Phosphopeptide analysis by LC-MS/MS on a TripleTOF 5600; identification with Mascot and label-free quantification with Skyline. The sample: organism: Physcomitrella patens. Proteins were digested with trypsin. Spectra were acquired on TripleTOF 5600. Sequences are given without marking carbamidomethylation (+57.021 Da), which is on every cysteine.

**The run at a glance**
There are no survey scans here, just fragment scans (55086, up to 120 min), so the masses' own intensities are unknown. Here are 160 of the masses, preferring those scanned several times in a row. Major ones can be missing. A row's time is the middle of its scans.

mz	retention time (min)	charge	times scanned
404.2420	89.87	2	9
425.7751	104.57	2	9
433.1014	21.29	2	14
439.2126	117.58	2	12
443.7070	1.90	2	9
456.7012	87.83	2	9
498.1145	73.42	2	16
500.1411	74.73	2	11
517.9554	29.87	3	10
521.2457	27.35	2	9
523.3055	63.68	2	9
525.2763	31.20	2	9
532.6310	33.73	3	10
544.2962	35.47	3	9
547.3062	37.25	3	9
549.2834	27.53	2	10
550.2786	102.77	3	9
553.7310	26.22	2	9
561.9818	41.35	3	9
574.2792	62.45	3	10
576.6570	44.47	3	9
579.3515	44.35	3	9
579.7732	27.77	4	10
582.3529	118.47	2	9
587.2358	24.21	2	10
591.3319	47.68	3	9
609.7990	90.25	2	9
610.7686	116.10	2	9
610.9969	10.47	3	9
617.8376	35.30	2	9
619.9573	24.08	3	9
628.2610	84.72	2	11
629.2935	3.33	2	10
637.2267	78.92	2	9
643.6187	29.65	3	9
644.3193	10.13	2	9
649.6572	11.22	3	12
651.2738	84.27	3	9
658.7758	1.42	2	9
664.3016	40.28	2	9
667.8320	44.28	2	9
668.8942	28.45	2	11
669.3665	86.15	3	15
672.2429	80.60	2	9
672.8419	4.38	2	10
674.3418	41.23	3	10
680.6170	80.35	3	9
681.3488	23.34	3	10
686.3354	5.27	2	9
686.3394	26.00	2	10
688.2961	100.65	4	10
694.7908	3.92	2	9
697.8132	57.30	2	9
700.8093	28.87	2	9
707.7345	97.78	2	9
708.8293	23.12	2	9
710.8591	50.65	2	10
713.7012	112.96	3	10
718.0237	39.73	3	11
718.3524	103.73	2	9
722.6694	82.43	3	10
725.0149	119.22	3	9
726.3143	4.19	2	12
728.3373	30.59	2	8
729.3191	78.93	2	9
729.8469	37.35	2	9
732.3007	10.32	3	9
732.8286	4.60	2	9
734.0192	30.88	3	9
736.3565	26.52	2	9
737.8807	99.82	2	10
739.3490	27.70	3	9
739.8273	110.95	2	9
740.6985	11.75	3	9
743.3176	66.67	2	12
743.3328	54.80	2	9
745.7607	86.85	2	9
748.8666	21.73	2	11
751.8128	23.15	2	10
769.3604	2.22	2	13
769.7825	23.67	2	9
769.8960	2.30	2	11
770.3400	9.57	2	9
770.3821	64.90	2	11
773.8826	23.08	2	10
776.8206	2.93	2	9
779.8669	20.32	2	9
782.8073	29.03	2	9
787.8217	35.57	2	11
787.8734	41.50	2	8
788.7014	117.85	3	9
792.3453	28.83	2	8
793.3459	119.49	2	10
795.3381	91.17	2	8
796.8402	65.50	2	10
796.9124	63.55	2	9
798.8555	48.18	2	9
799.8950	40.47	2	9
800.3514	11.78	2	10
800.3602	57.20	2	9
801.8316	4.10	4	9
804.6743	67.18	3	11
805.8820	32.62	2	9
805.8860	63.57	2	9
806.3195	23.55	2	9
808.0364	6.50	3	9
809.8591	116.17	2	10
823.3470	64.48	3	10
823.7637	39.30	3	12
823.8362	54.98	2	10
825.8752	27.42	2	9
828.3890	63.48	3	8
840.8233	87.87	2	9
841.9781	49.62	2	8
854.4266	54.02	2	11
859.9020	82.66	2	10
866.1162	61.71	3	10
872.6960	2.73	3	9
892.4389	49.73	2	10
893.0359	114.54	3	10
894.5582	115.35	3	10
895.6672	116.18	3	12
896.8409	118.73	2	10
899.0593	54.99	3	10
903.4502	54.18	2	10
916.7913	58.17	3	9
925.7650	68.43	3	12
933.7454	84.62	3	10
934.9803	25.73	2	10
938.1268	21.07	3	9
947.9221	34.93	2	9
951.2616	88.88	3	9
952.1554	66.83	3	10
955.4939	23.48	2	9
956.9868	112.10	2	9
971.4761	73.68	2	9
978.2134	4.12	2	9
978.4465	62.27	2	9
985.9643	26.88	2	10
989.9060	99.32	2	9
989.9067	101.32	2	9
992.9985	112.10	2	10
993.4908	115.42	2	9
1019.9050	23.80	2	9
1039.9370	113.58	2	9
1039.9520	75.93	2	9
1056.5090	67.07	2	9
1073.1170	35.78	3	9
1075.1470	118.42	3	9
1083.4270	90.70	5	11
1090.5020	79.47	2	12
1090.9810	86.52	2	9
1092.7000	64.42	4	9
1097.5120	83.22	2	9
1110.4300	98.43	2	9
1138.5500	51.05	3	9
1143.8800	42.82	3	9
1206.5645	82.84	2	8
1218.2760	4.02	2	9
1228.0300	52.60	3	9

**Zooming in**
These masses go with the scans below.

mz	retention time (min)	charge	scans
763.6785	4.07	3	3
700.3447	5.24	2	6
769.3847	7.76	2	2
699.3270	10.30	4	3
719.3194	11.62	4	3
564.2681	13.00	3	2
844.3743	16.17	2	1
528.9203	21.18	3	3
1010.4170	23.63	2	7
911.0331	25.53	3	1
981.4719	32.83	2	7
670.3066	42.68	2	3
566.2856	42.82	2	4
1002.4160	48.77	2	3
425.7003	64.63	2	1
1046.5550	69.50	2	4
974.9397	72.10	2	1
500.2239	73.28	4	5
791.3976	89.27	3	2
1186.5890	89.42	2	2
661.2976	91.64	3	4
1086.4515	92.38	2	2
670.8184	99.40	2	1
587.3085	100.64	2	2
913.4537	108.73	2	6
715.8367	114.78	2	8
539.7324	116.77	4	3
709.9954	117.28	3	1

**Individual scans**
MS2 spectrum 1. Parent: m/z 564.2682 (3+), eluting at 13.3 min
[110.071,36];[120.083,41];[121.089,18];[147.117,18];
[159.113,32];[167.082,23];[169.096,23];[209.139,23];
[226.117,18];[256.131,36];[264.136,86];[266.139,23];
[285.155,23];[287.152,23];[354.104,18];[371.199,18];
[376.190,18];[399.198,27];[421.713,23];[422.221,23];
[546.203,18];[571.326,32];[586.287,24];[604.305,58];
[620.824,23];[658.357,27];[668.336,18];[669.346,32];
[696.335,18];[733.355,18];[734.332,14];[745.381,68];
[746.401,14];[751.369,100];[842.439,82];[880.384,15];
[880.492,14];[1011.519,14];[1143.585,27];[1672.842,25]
Ion assignments: 110.071 [imm. H]; 120.083 [imm. F]; 169.096 [b2-H3PO4]; 256.131 [b3-H3PO4]; 354.104 [b3]; 571.326 [y5]; 604.305 [b7-H3PO4]; 620.824 [y12++]; 658.357 [y6]; 669.346 [y13++]; 745.381 [y7]; 751.369 [b8-H3PO4]; 842.439 [y8]; 1143.585 [y11]
Sequence: S[Phospho]VSPPPGFPSSSTHVK (prob. 0.85); alternatively SVS[Phospho]PPPGFPSSSTHVK (prob. 0.10)
The site of the modification is ambiguous.

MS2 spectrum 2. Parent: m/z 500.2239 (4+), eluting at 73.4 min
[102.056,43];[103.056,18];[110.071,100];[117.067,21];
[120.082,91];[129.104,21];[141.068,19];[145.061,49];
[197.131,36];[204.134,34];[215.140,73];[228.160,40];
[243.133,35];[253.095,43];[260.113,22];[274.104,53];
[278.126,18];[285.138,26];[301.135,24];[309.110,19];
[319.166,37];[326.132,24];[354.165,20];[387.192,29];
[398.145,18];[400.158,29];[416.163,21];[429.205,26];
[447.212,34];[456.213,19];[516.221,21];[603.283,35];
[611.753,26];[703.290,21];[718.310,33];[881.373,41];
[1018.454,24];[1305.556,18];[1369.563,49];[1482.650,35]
Ion assignments: 102.056 [imm. E]; 110.071 [imm. H]; 117.067 [a2]; 120.082 [imm. F]; 145.061 [b2]; 204.134 [y2]; 215.140 [internal-EL-CO]; 243.133 [internal-EL]; 253.095 [internal-HD]; 274.104 [b3]; 319.166 [y3]; 387.192 [b4]; 456.213 [y4]; 516.221 [b5]; 603.283 [y5]; 611.753 [y10++]; 718.310 [y6]; 881.373 [y7]; 1018.454 [y8]; 1369.563 [y11]; 1482.650 [y12]
Sequence: SGELEIFGM[Oxidation]HYDFHDGK (prob. 0.99)

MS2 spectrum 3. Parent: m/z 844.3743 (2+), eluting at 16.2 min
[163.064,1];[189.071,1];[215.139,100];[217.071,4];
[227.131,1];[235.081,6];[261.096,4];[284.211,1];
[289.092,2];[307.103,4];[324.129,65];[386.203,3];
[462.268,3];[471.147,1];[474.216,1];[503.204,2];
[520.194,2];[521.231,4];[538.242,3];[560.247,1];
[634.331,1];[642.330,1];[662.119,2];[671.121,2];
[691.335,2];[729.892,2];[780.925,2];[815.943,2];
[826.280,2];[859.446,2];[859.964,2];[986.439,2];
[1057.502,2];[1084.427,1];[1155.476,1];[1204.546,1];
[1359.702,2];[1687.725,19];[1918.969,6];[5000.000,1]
Ion assignments: 386.203 [b4]; 1057.502 [y11-H3PO4]; 1084.427 [y10]; 1155.476 [y11]; 1204.546 [b12]
Sequence: SINAFAANAEQSAT[Phospho]GR (prob. 0.55); alternatively SINAFAANAEQS[Phospho]ATGR (prob. 0.35)
The site of the modification is ambiguous.

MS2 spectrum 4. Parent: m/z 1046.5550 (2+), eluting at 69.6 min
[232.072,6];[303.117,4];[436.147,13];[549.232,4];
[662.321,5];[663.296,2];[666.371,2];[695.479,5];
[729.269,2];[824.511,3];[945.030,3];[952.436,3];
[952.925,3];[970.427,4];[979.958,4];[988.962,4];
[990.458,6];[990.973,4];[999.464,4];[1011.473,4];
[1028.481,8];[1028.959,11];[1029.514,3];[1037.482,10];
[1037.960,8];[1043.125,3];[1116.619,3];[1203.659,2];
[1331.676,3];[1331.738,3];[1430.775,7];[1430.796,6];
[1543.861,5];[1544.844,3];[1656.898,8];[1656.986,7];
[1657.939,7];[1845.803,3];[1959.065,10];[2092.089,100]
Ion assignments: 436.147 [y4]; 549.232 [y5]; 662.321 [y6]; 666.371 [b11++]; 695.479 [b6]; 824.511 [b7]; 1116.619 [b9]; 1203.659 [b10]; 1331.738 [b11]; 1430.796 [b12]; 1543.861 [b13]; 1656.986 [b14]; 1959.065 [b17]; 2092.089 [prec]
Sequence: KLVQLLEEYSQVLICAAD (prob. 0.99)

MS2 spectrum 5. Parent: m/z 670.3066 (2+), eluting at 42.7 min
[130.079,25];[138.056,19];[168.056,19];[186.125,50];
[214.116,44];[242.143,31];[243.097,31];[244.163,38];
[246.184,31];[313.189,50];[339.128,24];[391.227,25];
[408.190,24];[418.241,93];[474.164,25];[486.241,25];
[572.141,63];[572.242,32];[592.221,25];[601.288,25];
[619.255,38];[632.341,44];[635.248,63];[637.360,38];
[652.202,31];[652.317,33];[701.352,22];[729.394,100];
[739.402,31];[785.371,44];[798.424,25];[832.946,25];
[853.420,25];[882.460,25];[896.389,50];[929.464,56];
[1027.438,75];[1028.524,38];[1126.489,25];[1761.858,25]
Ion assignments: 186.125 [a2]; 214.116 [b2]; 244.163 [y2]; 313.189 [b3]; 391.227 [y3]; 632.341 [y6]; 729.394 [y7]; 798.424 [y8-H3PO4]; 896.389 [y8]; 929.464 [y9-H3PO4]; 1027.438 [y9]; 1028.524 [y10-H3PO4]; 1126.489 [y10]
Sequence: NVVMS[Phospho]PPGSFPK (prob. 0.99)

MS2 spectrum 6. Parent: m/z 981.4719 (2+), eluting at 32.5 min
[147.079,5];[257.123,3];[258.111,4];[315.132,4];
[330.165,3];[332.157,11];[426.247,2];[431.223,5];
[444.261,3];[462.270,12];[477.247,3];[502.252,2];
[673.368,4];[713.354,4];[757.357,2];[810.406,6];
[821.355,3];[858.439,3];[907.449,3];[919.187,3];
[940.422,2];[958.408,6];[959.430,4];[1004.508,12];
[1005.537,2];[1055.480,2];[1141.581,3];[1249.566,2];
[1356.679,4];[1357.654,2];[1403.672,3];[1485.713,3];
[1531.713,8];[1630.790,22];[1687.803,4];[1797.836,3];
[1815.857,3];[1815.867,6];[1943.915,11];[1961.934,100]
Ion assignments: 147.079 [y1]; 257.123 [y2-H2O]; 258.111 [y2-NH3]; 315.132 [y3-NH3]; 330.165 [b3]; 332.157 [y3]; 431.223 [y4]; 477.247 [internal-PPPGGA]; 502.252 [y5]; 713.354 [y8]; 757.357 [b15-H2O++]; 810.406 [y9]; 821.355 [b7]; 907.449 [y10]; 940.422 [b8-H2O]; 958.408 [b8]; 1004.508 [y11]; 1055.480 [b9]; 1141.581 [y12]; 1249.566 [b11]; 1356.679 [y14]; 1403.672 [b13]; 1485.713 [y15]; 1531.713 [b15]; 1630.790 [b16]; 1687.803 [b17]; 1797.836 [b18-H2O]; 1815.867 [b18]; 1961.934 [prec]
Sequence: DLTFENTHPPPPGGAVGQQ (prob. 0.99)

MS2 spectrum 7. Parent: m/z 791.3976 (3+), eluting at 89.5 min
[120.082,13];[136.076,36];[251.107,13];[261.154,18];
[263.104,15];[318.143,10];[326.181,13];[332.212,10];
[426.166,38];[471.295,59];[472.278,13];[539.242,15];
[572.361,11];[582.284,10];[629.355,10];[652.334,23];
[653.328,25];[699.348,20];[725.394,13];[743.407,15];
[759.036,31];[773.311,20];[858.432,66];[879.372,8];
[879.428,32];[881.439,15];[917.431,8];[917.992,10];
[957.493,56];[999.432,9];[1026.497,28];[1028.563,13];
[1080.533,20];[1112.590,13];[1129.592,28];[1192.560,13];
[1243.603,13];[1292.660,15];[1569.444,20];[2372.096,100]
Ion assignments: 120.082 [imm. F]; 136.076 [imm. Y]; 261.154 [y2]; 263.104 [b2]; 426.166 [b3]; 471.295 [y4]; 539.242 [b4]; 629.355 [y6]; 652.334 [b5]; 725.394 [y7-H2O]; 743.407 [y7]; 858.432 [y8]; 881.439 [b7]; 957.493 [y9]; 1080.533 [b9]; 1129.592 [y11]; 1243.603 [b10]; 1292.660 [y12]
Sequence: FDYILTQQAYTAVDNGTPINK (prob. 0.99)

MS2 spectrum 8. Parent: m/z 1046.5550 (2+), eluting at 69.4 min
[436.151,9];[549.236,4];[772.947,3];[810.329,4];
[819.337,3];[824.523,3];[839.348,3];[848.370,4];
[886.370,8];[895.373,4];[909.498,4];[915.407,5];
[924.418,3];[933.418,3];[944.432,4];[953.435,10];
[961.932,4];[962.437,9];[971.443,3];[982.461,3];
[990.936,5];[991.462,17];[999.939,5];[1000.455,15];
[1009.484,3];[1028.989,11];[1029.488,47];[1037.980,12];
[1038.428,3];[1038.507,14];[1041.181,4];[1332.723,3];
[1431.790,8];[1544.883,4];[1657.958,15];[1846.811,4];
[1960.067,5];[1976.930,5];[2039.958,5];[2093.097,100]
The same precursor as scan 4 and at about the same time. The peaks in common include that scan's b7, y4 and y5.
Ion assignments: 436.151 [y4]; 549.236 [y5]; 824.523 [b7]
Sequence: KLVQLLEEYSQVLICAAD (prob. 0.60)

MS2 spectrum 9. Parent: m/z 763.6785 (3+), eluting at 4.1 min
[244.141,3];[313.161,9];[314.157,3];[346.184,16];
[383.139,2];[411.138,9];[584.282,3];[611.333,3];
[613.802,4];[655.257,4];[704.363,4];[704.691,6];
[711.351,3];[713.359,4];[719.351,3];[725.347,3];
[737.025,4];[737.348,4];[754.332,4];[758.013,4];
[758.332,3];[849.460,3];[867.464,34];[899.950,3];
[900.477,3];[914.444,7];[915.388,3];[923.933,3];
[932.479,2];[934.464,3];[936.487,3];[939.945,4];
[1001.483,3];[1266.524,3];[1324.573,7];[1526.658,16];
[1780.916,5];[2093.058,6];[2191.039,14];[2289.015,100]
Ion assignments: 244.141 [b2]; 313.161 [b3-H3PO4]; 346.184 [y3]; 383.139 [a3]; 411.138 [b3]; 655.257 [b5]; 719.351 [y14-H3PO4++]; 754.332 [b6]; 758.013 [prec-NH3+++]; 849.460 [y8-H2O]; 867.464 [y8]; 914.444 [b9-H3PO4]; 936.487 [y9-H3PO4]; 939.945 [y17++]; 1001.483 [b10-H3PO4]; 1324.573 [b12-H3PO4]; 1780.916 [y17-H3PO4]; 2289.015 [prec]
Sequence: SRS[Phospho]PFVSNGSRS[Phospho]PPLVDGNR (prob. 0.85)

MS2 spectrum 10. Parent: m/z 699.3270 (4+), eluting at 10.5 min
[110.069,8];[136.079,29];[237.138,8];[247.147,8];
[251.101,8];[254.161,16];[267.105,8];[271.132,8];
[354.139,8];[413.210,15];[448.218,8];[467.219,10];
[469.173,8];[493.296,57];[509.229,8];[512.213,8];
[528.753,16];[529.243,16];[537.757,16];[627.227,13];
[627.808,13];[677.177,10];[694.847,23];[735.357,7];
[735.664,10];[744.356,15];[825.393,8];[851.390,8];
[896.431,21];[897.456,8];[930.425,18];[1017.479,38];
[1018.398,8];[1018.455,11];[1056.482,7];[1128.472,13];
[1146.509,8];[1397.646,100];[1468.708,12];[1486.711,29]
Ion assignments: 110.069 [imm. H]; 237.138 [b2-NH3]; 254.161 [b2]; 354.139 [internal-SEH]; 493.296 [b4-H3PO4]; 509.229 [y9++]; 528.753 [b9-H2O++]; 529.243 [b9-NH3++]; 537.757 [b9++]; 627.808 [b11-H2O++]; 735.357 [y20+++]; 744.356 [y6]; 825.393 [b14++]; 930.425 [y8]; 1017.479 [y9]; 1056.482 [b9-H2O]; 1397.646 [prec++]; 1468.708 [b13-H2O]; 1486.711 [b13]
Sequence: RPRT[Phospho]PPSTTPTVDYQSADSEHLMK (prob. 0.80); alternatively RPRTPPSTT[Phospho]PTVDYQSADSEHLMK (prob. 0.05)
The site of the modification is ambiguous.

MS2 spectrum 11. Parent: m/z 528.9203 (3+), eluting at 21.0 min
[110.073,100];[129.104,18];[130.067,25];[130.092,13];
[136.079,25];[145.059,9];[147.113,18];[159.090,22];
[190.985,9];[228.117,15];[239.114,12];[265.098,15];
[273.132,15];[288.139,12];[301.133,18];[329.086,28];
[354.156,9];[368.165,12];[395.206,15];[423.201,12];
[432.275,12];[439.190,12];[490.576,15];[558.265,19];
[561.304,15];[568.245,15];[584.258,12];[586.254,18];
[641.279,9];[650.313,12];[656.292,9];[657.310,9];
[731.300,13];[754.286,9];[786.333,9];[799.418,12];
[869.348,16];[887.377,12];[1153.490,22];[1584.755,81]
Ion assignments: 110.073 [imm. H]; 129.104 [y1-H2O]; 145.059 [a2]; 147.113 [y1]; 159.090 [imm. W]; 395.206 [a4]; 423.201 [b4]; 490.576 [y12+++]; 558.265 [a5]; 561.304 [y4]; 568.245 [b5-H2O]; 586.254 [b5]; 650.313 [y10++]; 657.310 [b6]; 786.333 [b7]; 799.418 [y6]; 887.377 [b8]; 1153.490 [b10]; 1584.755 [prec]
Sequence: DGLHYAETHEWVK (prob. 0.99)

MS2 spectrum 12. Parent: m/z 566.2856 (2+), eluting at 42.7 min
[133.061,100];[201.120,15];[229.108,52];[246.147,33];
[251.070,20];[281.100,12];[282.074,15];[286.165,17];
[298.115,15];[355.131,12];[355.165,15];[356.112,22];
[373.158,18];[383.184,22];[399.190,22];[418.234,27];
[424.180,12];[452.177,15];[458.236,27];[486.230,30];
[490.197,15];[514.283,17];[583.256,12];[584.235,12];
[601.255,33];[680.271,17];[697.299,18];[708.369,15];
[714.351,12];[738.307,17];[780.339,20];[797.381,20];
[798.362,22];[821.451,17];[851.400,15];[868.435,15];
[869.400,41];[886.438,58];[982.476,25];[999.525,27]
Ion assignments: 133.061 [y1]; 246.147 [y2]; 298.115 [b3-H2O]; 355.131 [b4-H2O]; 418.234 [y4]; 486.230 [b5]; 514.283 [y5-NH3]; 583.256 [b6-H2O]; 584.235 [b6-NH3]; 601.255 [b6]; 714.351 [b7]; 797.381 [b8-H2O]; 798.362 [b8-NH3]; 868.435 [b9-H2O]; 869.400 [b9-NH3]; 886.438 [b9]; 982.476 [b10-NH3]; 999.525 [b10]
Sequence: NNSGIDITALN (prob. 0.98)

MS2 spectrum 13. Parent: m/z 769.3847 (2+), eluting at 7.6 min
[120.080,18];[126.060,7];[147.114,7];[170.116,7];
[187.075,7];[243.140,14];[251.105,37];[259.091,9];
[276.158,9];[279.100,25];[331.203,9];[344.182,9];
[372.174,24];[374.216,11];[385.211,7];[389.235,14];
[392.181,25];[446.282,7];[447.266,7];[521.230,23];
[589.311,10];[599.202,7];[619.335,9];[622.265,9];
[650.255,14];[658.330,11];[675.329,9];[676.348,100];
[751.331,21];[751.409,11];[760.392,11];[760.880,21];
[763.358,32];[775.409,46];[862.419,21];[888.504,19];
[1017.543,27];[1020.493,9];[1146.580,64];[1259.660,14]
Ion assignments: 147.114 [y1]; 251.105 [a2]; 259.091 [internal-EE]; 276.158 [y2]; 279.100 [b2]; 344.182 [internal-TEL]; 372.174 [internal-IEE]; 389.235 [y3]; 392.181 [b3]; 521.230 [b4]; 619.335 [y5]; 650.255 [b5]; 658.330 [y6-H2O]; 676.348 [y6]; 760.392 [prec-H2O++]; 760.880 [prec-NH3++]; 763.358 [b6]; 775.409 [y7]; 862.419 [b7]; 888.504 [y8]; 1017.543 [y9]; 1020.493 [b9]; 1146.580 [y10]; 1259.660 [y11]
Sequence: DYIEELVGTELEK (prob. 0.99)

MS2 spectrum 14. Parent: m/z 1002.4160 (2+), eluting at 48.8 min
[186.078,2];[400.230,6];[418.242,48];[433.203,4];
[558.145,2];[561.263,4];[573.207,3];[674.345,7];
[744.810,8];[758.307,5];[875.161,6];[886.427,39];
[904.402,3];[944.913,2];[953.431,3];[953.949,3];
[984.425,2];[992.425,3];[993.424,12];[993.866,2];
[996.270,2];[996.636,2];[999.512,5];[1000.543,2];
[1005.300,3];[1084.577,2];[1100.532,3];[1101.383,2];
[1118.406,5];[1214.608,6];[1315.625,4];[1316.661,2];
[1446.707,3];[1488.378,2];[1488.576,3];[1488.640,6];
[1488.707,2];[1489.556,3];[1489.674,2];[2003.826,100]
Ion assignments: 433.203 [y3]; 558.145 [b5]; 561.263 [y4]; 674.345 [y5]; 886.427 [y7]; 953.431 [prec-H3PO4++]; 993.424 [prec-H2O++]; 999.512 [y8]; 1101.383 [b10-NH3]; 1118.406 [b10]; 1214.608 [y10]; 1446.707 [y12]; 2003.826 [prec]
Sequence: S[Phospho]SSDTMTNTLPDLQEER (prob. 0.50); alternatively SSSDT[Phospho]MTNTLPDLQEER (prob. 0.25); alternatively SSS[Phospho]DTMTNTLPDLQEER (prob. 0.10); alternatively SS[Phospho]SDTMTNTLPDLQEER (prob. 0.10)
The site of the modification is ambiguous.

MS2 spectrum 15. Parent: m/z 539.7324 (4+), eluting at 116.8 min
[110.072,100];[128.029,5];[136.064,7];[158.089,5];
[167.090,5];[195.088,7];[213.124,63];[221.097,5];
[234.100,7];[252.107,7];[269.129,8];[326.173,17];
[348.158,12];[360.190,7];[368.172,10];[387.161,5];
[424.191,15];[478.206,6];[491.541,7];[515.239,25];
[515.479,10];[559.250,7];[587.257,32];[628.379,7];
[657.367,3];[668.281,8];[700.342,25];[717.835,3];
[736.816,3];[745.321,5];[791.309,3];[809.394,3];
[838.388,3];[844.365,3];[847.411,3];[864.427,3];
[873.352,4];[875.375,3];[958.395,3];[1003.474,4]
Ion assignments: 110.072 [imm. H]; 167.090 [a2]; 195.088 [b2]; 234.100 [b3-H2O]; 252.107 [b3]; 368.172 [internal-HVM]; 424.191 [b5]; 515.239 [prec-H3PO4++++]; 587.257 [b6]; 668.281 [b13-H3PO4++]; 700.342 [b7]; 736.816 [b14-H3PO4++]
Sequence: HGGTAYIHQDGS[Phospho]EHVMHLS (prob. 0.70); alternatively HGGTAYIHQDGSEHVMHLS[Phospho] (prob. 0.10)
The site of the modification is ambiguous.

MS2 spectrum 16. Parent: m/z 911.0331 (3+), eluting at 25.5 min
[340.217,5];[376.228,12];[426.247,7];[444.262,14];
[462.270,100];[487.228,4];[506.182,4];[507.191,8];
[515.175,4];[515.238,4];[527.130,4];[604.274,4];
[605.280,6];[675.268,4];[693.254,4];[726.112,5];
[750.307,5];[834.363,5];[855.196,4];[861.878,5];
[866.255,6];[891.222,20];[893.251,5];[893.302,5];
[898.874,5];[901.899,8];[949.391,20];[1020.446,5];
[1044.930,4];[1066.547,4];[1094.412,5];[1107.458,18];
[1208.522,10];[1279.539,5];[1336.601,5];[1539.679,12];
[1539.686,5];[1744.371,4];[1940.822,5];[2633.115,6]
Ion assignments: 750.307 [b8-H3PO4]; 834.363 [y16++]; 898.874 [y17++]; 949.391 [y8]; 1020.446 [y9]; 1107.458 [y10]; 1208.522 [y11]; 1279.539 [y12]; 1539.679 [y14]; 1940.822 [y19]
Sequence: TNSSS[Phospho]SFGSEGAPYATSAGGMNDYHR (prob. 0.20); alternatively TNSS[Phospho]SSFGSEGAPYATSAGGMNDYHR (prob. 0.20); alternatively TNS[Phospho]SSSFGSEGAPYATSAGGMNDYHR (prob. 0.15); alternatively TNSSSS[Phospho]FGSEGAPYATSAGGMNDYHR (prob. 0.15)
The site of the modification is ambiguous.

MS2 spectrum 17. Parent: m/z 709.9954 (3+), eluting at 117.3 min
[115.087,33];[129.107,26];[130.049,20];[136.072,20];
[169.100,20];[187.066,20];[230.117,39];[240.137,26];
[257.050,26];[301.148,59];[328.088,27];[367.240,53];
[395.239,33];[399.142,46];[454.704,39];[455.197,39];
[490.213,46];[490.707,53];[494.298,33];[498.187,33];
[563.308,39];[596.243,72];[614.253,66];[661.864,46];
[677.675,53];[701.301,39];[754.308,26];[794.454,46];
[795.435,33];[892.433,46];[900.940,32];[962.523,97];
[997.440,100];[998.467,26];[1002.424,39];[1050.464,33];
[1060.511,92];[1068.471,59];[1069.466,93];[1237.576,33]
Ion assignments: 230.117 [y3-H3PO4]; 257.050 [y2]; 301.148 [y4-H3PO4]; 328.088 [y3]; 454.704 [b9-H2O++]; 455.197 [b9-NH3++]; 490.213 [b10-H2O++]; 490.707 [b10-NH3++]; 494.298 [internal-PTPVV]; 498.187 [y5]; 596.243 [b6-H2O]; 614.253 [b6]; 794.454 [y9-H3PO4]; 892.433 [y9]; 900.940 [b19++]; 962.523 [y11-H3PO4]; 997.440 [b10]; 998.467 [y21-H2O++]; 1050.464 [b11-H2O]; 1060.511 [y11]; 1068.471 [b11]
Sequence: NSSHSTPQSAAPAPTPVVAAS[Phospho]A (prob. 0.85)

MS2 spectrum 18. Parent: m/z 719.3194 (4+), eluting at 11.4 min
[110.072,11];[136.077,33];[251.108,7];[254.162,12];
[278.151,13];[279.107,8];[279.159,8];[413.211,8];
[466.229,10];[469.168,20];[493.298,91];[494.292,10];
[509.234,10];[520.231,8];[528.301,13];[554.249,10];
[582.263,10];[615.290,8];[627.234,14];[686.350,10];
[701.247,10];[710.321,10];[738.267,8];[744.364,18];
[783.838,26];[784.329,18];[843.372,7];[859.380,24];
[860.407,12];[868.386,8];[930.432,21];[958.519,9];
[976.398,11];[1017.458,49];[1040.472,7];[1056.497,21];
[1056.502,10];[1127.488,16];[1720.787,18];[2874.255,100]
Ion assignments: 110.072 [imm. H]; 136.077 [imm. Y]; 254.162 [b2]; 278.151 [y2]; 469.168 [internal-DSEH]; 493.298 [b4-H3PO4]; 509.234 [y9++]; 528.301 [y4]; 744.364 [y6]; 783.838 [b13++]; 930.432 [y8]; 1017.458 [y9]; 1056.497 [b9-H3PO4]; 1720.787 [y15]; 2874.255 [prec]
Sequence: RPRT[Phospho]PPSTT[Phospho]PTVDYQSADSEHLMK (prob. 0.45); alternatively RPRT[Phospho]PPS[Phospho]TTPTVDYQSADSEHLMK (prob. 0.25); alternatively RPRT[Phospho]PPST[Phospho]TPTVDYQSADSEHLMK (prob. 0.15)
The site of the modification is ambiguous.

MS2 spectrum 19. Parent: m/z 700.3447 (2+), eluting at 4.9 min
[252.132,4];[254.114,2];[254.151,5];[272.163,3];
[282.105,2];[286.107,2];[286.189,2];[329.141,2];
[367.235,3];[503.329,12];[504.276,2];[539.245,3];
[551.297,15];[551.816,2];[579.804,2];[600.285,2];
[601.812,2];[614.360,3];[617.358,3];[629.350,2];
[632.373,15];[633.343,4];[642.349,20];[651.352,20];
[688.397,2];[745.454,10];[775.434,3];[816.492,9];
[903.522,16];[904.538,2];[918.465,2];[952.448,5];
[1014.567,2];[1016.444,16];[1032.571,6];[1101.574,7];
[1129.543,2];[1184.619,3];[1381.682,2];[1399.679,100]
Ion assignments: 286.189 [y2-NH3]; 503.329 [y4]; 551.297 [y10-H3PO4++]; 600.285 [y10++]; 614.360 [y5-H2O]; 632.373 [y5]; 651.352 [prec-H3PO4++]; 745.454 [y6]; 816.492 [y7]; 903.522 [y8]; 1014.567 [y9-H2O]; 1032.571 [y9]; 1101.574 [y10-H3PO4]; 1399.679 [prec]
Sequence: VTS[Phospho]ESALESLRK (prob. 0.99)

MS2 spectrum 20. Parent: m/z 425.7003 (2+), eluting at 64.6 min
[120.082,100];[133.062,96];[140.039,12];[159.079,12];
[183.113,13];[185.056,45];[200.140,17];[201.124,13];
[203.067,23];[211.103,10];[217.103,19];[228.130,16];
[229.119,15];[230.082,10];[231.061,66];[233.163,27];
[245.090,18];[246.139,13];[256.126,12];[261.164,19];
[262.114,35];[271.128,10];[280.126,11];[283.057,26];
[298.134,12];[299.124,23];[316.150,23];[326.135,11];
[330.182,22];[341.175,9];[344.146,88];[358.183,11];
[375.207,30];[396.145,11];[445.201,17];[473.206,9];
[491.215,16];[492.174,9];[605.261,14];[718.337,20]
Ion assignments: 120.082 [imm. F]; 133.062 [y1]; 203.067 [a2]; 229.119 [y2-NH3]; 231.061 [b2]; 316.150 [a3]; 326.135 [b3-H2O]; 344.146 [b3]; 375.207 [internal-LFN]; 473.206 [b4-H2O]; 491.215 [b4]; 605.261 [b5]; 718.337 [b6]
Sequence: DDLFNIN (prob. 0.95)

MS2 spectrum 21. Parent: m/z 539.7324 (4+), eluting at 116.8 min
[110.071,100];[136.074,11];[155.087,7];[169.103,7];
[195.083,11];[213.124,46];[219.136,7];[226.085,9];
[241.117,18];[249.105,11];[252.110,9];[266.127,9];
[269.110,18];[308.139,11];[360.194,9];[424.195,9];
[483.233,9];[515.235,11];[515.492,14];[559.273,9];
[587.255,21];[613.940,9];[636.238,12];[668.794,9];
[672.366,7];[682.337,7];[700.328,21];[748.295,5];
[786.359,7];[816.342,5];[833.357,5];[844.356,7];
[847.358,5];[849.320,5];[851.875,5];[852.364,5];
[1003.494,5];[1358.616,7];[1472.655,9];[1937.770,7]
Ion assignments: 110.071 [imm. H]; 136.074 [imm. Y]; 219.136 [y2]; 252.110 [b3]; 266.127 [internal-HQ]; 424.195 [b5]; 483.233 [b9++]; 515.235 [prec-H3PO4++++]; 587.255 [b6]; 682.337 [b7-H2O]; 700.328 [b7]; 786.359 [b15-H3PO4++]; 851.875 [b16-H3PO4++]; 1358.616 [y12-H3PO4]; 1472.655 [b14-H3PO4]; 1937.770 [b17]
Sequence: HGGTAYIHQDGS[Phospho]EHVMHLS (prob. 0.98)

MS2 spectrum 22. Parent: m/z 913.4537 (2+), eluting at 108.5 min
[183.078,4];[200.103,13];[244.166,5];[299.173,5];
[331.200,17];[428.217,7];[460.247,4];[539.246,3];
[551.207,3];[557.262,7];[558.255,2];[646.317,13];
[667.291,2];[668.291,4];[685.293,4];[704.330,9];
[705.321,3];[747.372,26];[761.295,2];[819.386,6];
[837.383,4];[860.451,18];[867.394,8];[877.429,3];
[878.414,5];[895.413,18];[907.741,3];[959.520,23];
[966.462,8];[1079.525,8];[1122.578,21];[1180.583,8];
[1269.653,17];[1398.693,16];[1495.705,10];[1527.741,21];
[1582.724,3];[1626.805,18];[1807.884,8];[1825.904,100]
Ion assignments: 183.078 [b2-NH3]; 200.103 [b2]; 244.166 [y2]; 299.173 [b3]; 331.200 [y3]; 428.217 [b4]; 460.247 [y4]; 539.246 [b5-H2O]; 557.262 [b5]; 646.317 [y5]; 704.330 [b6]; 747.372 [y6]; 860.451 [y7]; 867.394 [b7]; 959.520 [y8]; 966.462 [b8]; 1079.525 [b9]; 1122.578 [y9]; 1180.583 [b10]; 1269.653 [y10]; 1398.693 [y11]; 1495.705 [b12]; 1527.741 [y12]; 1582.724 [b13]; 1626.805 [y13]; 1825.904 [prec]
Sequence: AQVEEFYVITWESPK (prob. 0.99)

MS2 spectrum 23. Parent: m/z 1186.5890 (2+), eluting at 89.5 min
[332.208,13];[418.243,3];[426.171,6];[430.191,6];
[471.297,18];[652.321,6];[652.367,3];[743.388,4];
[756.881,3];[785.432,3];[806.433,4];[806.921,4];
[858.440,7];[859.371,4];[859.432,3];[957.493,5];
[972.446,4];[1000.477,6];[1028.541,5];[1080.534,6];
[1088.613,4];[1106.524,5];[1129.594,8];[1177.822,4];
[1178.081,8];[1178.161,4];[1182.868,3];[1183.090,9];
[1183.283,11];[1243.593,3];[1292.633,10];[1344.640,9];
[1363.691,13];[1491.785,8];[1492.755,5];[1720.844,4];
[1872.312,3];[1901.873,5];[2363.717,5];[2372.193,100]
Same neutral mass as scan 7, at another charge and at about the same time. Shared peaks include scan 7's b3, b9, b10, y4, y8, y9, y11 and y12.
Ion assignments: 426.171 [b3]; 471.297 [y4]; 858.440 [y8]; 957.493 [y9]; 1028.541 [y10]; 1080.534 [b9]; 1129.594 [y11]; 1178.081 [prec-NH3++]; 1243.593 [b10]; 1292.633 [y12]; 1344.640 [b11]; 1363.691 [y13]; 1720.844 [y16]; 1901.873 [b17]
Sequence: FDYILTQQAYTAVDNGTPINK (prob. 0.90)

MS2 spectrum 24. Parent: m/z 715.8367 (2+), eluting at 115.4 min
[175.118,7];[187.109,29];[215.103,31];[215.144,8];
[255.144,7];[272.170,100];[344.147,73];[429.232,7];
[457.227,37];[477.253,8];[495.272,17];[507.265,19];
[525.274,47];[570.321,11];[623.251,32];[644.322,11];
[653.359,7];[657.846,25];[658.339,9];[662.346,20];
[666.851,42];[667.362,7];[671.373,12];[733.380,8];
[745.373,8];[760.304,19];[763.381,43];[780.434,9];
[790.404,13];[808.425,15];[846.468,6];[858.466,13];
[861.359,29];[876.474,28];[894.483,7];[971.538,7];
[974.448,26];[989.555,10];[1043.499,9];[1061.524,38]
Ion assignments: 175.118 [y1]; 187.109 [a2]; 215.103 [b2]; 255.144 [y2-NH3]; 272.170 [y2]; 344.147 [b3]; 429.232 [a4]; 457.227 [b4]; 495.272 [y9-H3PO4++]; 525.274 [y5-H3PO4]; 570.321 [b5]; 623.251 [y5]; 653.359 [b6-H2O]; 662.346 [y6-H3PO4]; 666.851 [prec-H3PO4++]; 671.373 [b6]; 760.304 [y6]; 763.381 [y7-H3PO4]; 790.404 [b7-H2O]; 808.425 [b7]; 861.359 [y7]; 876.474 [y8-H3PO4]; 974.448 [y8]; 989.555 [y9-H3PO4]; 1061.524 [b10-H3PO4]
Sequence: DVEIITHPSS[Phospho]PR (prob. 0.95)

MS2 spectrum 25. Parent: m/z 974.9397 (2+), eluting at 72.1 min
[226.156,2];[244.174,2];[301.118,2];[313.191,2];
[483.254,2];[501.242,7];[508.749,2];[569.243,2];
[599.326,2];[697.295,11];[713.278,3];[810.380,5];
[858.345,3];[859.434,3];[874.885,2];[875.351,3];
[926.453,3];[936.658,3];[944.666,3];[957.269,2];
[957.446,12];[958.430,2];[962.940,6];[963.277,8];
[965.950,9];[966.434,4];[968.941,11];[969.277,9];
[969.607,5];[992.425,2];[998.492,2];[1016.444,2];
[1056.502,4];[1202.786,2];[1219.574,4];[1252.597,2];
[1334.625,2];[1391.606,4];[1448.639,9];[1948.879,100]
Ion assignments: 226.156 [y2-H2O]; 301.118 [internal-NGE]; 313.191 [y3-H3PO4]; 569.243 [y5]; 599.326 [y7-H3PO4]; 697.295 [y7]; 713.278 [b8-NH3]; 810.380 [y8]; 874.885 [y17++]; 875.351 [b9-H2O]; 957.446 [y9]; 965.950 [prec-H2O++]; 966.434 [prec-NH3++]; 992.425 [b10]; 1056.502 [y10]; 1219.574 [y11]; 1252.597 [b12]; 1334.625 [y12]; 1391.606 [y13]; 1448.639 [y14]; 1948.879 [prec]
Sequence: SLNGEGGDYVFLGATGS[Phospho]PK (prob. 0.95)

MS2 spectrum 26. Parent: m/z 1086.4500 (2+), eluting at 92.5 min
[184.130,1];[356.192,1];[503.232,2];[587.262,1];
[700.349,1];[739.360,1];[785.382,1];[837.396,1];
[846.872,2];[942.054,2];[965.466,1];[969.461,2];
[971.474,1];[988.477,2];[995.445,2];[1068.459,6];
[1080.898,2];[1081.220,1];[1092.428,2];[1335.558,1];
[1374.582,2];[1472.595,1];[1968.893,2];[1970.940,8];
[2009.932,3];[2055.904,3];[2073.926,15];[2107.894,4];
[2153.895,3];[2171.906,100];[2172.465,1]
Ion assignments: 356.192 [y3]; 503.232 [y4]; 587.262 [b6]; 700.349 [b7]; 739.360 [y6]; 965.466 [b9]; 1092.428 [y9]; 1374.582 [y12-H3PO4]; 1968.893 [b18-H3PO4]; 2171.906 [prec]
Sequence: HGGTAYIHQDGS[Phospho]EHVM[Oxidation]HLS (prob. 0.90)

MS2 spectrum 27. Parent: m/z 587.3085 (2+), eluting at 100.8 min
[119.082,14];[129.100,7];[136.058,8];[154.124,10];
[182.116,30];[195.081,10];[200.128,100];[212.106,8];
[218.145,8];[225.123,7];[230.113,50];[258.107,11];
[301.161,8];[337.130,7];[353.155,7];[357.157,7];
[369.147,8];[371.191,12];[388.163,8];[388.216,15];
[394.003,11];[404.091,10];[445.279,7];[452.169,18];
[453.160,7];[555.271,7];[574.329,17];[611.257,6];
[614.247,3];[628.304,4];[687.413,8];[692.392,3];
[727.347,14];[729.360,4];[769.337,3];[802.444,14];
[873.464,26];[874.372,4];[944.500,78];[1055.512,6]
Ion assignments: 212.106 [b2-H2O]; 230.113 [b2]; 445.279 [y4]; 574.329 [y5]; 687.413 [y6]; 802.444 [y7]; 873.464 [y8]; 944.500 [y9]
Sequence: TQAADLEQVAK (prob. 0.99)

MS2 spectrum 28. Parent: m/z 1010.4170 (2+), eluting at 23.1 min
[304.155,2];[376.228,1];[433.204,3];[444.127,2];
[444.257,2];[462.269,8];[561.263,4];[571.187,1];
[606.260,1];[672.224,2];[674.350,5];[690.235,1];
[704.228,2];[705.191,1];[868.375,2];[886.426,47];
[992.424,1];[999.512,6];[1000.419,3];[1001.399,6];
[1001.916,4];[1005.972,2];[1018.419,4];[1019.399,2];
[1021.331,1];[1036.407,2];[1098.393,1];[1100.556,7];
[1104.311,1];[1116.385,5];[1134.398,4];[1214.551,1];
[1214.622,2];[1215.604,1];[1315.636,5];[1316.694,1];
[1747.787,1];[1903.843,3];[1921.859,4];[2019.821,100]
Ion assignments: 304.155 [y2]; 433.204 [y3]; 561.263 [y4]; 674.350 [y5]; 705.191 [b6]; 886.426 [y7]; 999.512 [y8]; 1001.399 [prec-H2O++]; 1001.916 [prec-NH3++]; 1021.331 [b9]; 1036.407 [b10-H3PO4]; 1100.556 [y9]; 1116.385 [b10-H2O]; 1134.398 [b10]; 1214.622 [y10]; 1315.636 [y11]; 1747.787 [y15-H3PO4]; 2019.821 [prec]
Sequence: SSS[Phospho]DTM[Oxidation]TNTLPDLQEER (prob. 0.35); alternatively S[Phospho]SSDTM[Oxidation]TNTLPDLQEER (prob. 0.25); alternatively SSSDT[Phospho]M[Oxidation]TNTLPDLQEER (prob. 0.20); alternatively SS[Phospho]SDTM[Oxidation]TNTLPDLQEER (prob. 0.15)
The site of the modification is ambiguous.

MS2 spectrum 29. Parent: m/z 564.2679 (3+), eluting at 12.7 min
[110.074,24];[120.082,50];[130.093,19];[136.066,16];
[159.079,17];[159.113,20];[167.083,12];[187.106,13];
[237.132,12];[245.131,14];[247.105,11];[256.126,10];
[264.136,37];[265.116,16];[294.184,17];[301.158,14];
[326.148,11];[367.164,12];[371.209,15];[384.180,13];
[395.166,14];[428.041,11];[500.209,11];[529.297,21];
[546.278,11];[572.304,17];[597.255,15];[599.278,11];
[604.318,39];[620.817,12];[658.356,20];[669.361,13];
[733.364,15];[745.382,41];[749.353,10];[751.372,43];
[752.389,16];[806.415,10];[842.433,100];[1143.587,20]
The same precursor as scan 1. A modification may sit on another residue here, which would move the fragments between the two sites. The peaks in common include that scan's y6, y7, y8, y11 and y12++.
Ion assignments: 110.074 [imm. H]; 120.082 [imm. F]; 159.113 [a2]; 187.106 [b2]; 256.126 [b3-H3PO4]; 572.304 [y11++]; 604.318 [b7-H3PO4]; 620.817 [y12++]; 658.356 [y6]; 745.382 [y7]; 751.372 [b8-H3PO4]; 842.433 [y8]; 1143.587 [y11]
Sequence: SVS[Phospho]PPPGFPSSSTHVK (prob. 0.95); alternatively S[Phospho]VSPPPGFPSSSTHVK (prob. 0.05)
The site of the modification is ambiguous.

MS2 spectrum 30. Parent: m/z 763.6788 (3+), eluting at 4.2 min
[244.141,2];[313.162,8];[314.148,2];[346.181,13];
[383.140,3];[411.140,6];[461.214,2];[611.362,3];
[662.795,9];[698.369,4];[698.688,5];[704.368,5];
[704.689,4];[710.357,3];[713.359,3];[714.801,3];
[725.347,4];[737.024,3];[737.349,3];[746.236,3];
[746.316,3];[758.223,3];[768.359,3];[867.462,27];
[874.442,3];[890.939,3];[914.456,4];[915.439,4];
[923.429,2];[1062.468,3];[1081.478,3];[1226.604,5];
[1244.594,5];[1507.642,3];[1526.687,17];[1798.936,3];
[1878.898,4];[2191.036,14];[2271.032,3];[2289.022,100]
Same precursor as scan 9 and at about the same time. Recurring here: that scan's b2, b3, y3 and y8.
Ion assignments: 244.141 [b2]; 313.162 [b3-H3PO4]; 346.181 [y3]; 383.140 [a3]; 411.140 [b3]; 461.214 [y4]; 662.795 [b12-H3PO4++]; 768.359 [y14++]; 867.462 [y8]; 914.456 [b9-H3PO4]; 923.429 [b17-H3PO4++]; 1878.898 [y17]; 2289.022 [prec]
Sequence: SRS[Phospho]PFVSNGSRS[Phospho]PPLVDGNR (prob. 0.75); alternatively SRS[Phospho]PFVSNGS[Phospho]RSPPLVDGNR (prob. 0.10)
The site of the modification is ambiguous.

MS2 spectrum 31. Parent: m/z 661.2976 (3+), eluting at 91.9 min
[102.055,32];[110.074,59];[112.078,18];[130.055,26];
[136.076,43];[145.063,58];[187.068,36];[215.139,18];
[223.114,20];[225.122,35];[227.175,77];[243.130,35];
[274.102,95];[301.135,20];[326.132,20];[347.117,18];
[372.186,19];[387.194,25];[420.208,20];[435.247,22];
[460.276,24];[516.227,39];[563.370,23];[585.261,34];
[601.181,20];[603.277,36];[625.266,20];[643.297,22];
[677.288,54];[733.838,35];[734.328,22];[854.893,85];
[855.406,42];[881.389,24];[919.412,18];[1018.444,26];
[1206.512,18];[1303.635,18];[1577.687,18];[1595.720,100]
Against scan 2, this peptide measures about 16.00 Da lighter. The peaks in common include that scan's b2, b3, b4, b5, y5, y7 and y8.
Ion assignments: 102.055 [imm. E]; 110.074 [imm. H]; 136.076 [imm. Y]; 145.063 [b2]; 274.102 [b3]; 326.132 [internal-GMH]; 387.194 [b4]; 516.227 [b5]; 603.277 [y5]; 677.288 [y11++]; 733.838 [y12++]; 854.893 [y14++]; 881.389 [y7]; 919.412 [y15++]; 1018.444 [y8]; 1206.512 [y10]; 1577.687 [y13-H2O]; 1595.720 [y13]
Sequence: SGELEIFGMHYDFHDGK (prob. 0.99)

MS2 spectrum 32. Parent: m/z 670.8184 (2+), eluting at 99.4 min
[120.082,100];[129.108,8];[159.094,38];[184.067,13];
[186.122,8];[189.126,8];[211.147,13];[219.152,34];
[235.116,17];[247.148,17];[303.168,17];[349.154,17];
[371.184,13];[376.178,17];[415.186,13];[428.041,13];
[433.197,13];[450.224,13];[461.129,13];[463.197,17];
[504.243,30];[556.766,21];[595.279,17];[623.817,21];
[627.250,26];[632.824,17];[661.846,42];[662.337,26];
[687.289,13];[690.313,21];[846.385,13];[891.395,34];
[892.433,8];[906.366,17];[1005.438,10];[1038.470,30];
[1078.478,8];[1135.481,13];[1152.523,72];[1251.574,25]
Ion assignments: 120.082 [imm. F]; 159.094 [imm. W]; 189.126 [y2]; 219.152 [a2]; 247.148 [b2]; 303.168 [y3]; 349.154 [internal-NSF]; 463.197 [internal-NSFN]; 504.243 [b5]; 690.313 [b6]; 891.395 [b8]; 1038.470 [b9]; 1135.481 [b10-NH3]; 1152.523 [b10]; 1251.574 [b11]
Sequence: FVEGAWNSFNVA (prob. 0.99)

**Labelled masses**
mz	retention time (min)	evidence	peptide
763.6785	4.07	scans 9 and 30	SRS[Phospho]PFVSNGSRS[Phospho]PPLVDGNR
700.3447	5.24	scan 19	VTS[Phospho]ESALESLRK
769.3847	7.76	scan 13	DYIEELVGTELEK
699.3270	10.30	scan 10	RPRT[Phospho]PPSTTPTVDYQSADSEHLMK (site uncertain)
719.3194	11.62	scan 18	RPRT[Phospho]PPSTT[Phospho]PTVDYQSADSEHLMK (site uncertain)
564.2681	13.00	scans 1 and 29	SVS[Phospho]PPPGFPSSSTHVK (site uncertain)
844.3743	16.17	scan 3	SINAFAANAEQSAT[Phospho]GR (site uncertain)
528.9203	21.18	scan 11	DGLHYAETHEWVK
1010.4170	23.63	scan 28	SSS[Phospho]DTM[Oxidation]TNTLPDLQEER (site uncertain)
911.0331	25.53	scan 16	TNSSS[Phospho]SFGSEGAPYATSAGGMNDYHR (only a guess)
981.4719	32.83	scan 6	DLTFENTHPPPPGGAVGQQ
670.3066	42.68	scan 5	NVVMS[Phospho]PPGSFPK
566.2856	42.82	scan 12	NNSGIDITALN
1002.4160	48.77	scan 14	S[Phospho]SSDTMTNTLPDLQEER (site uncertain)
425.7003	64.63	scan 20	DDLFNIN
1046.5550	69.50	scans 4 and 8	KLVQLLEEYSQVLICAAD
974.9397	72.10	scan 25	SLNGEGGDYVFLGATGS[Phospho]PK
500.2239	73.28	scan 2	SGELEIFGM[Oxidation]HYDFHDGK
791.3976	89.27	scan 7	FDYILTQQAYTAVDNGTPINK
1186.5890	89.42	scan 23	FDYILTQQAYTAVDNGTPINK
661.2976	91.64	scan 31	SGELEIFGMHYDFHDGK
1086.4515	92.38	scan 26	HGGTAYIHQDGS[Phospho]EHVM[Oxidation]HLS
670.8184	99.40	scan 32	FVEGAWNSFNVA
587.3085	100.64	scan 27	TQAADLEQVAK
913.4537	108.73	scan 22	AQVEEFYVITWESPK
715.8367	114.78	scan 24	DVEIITHPSS[Phospho]PR
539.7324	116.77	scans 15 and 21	HGGTAYIHQDGS[Phospho]EHVMHLS
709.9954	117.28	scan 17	NSSHSTPQSAAPAPTPVVAAS[Phospho]A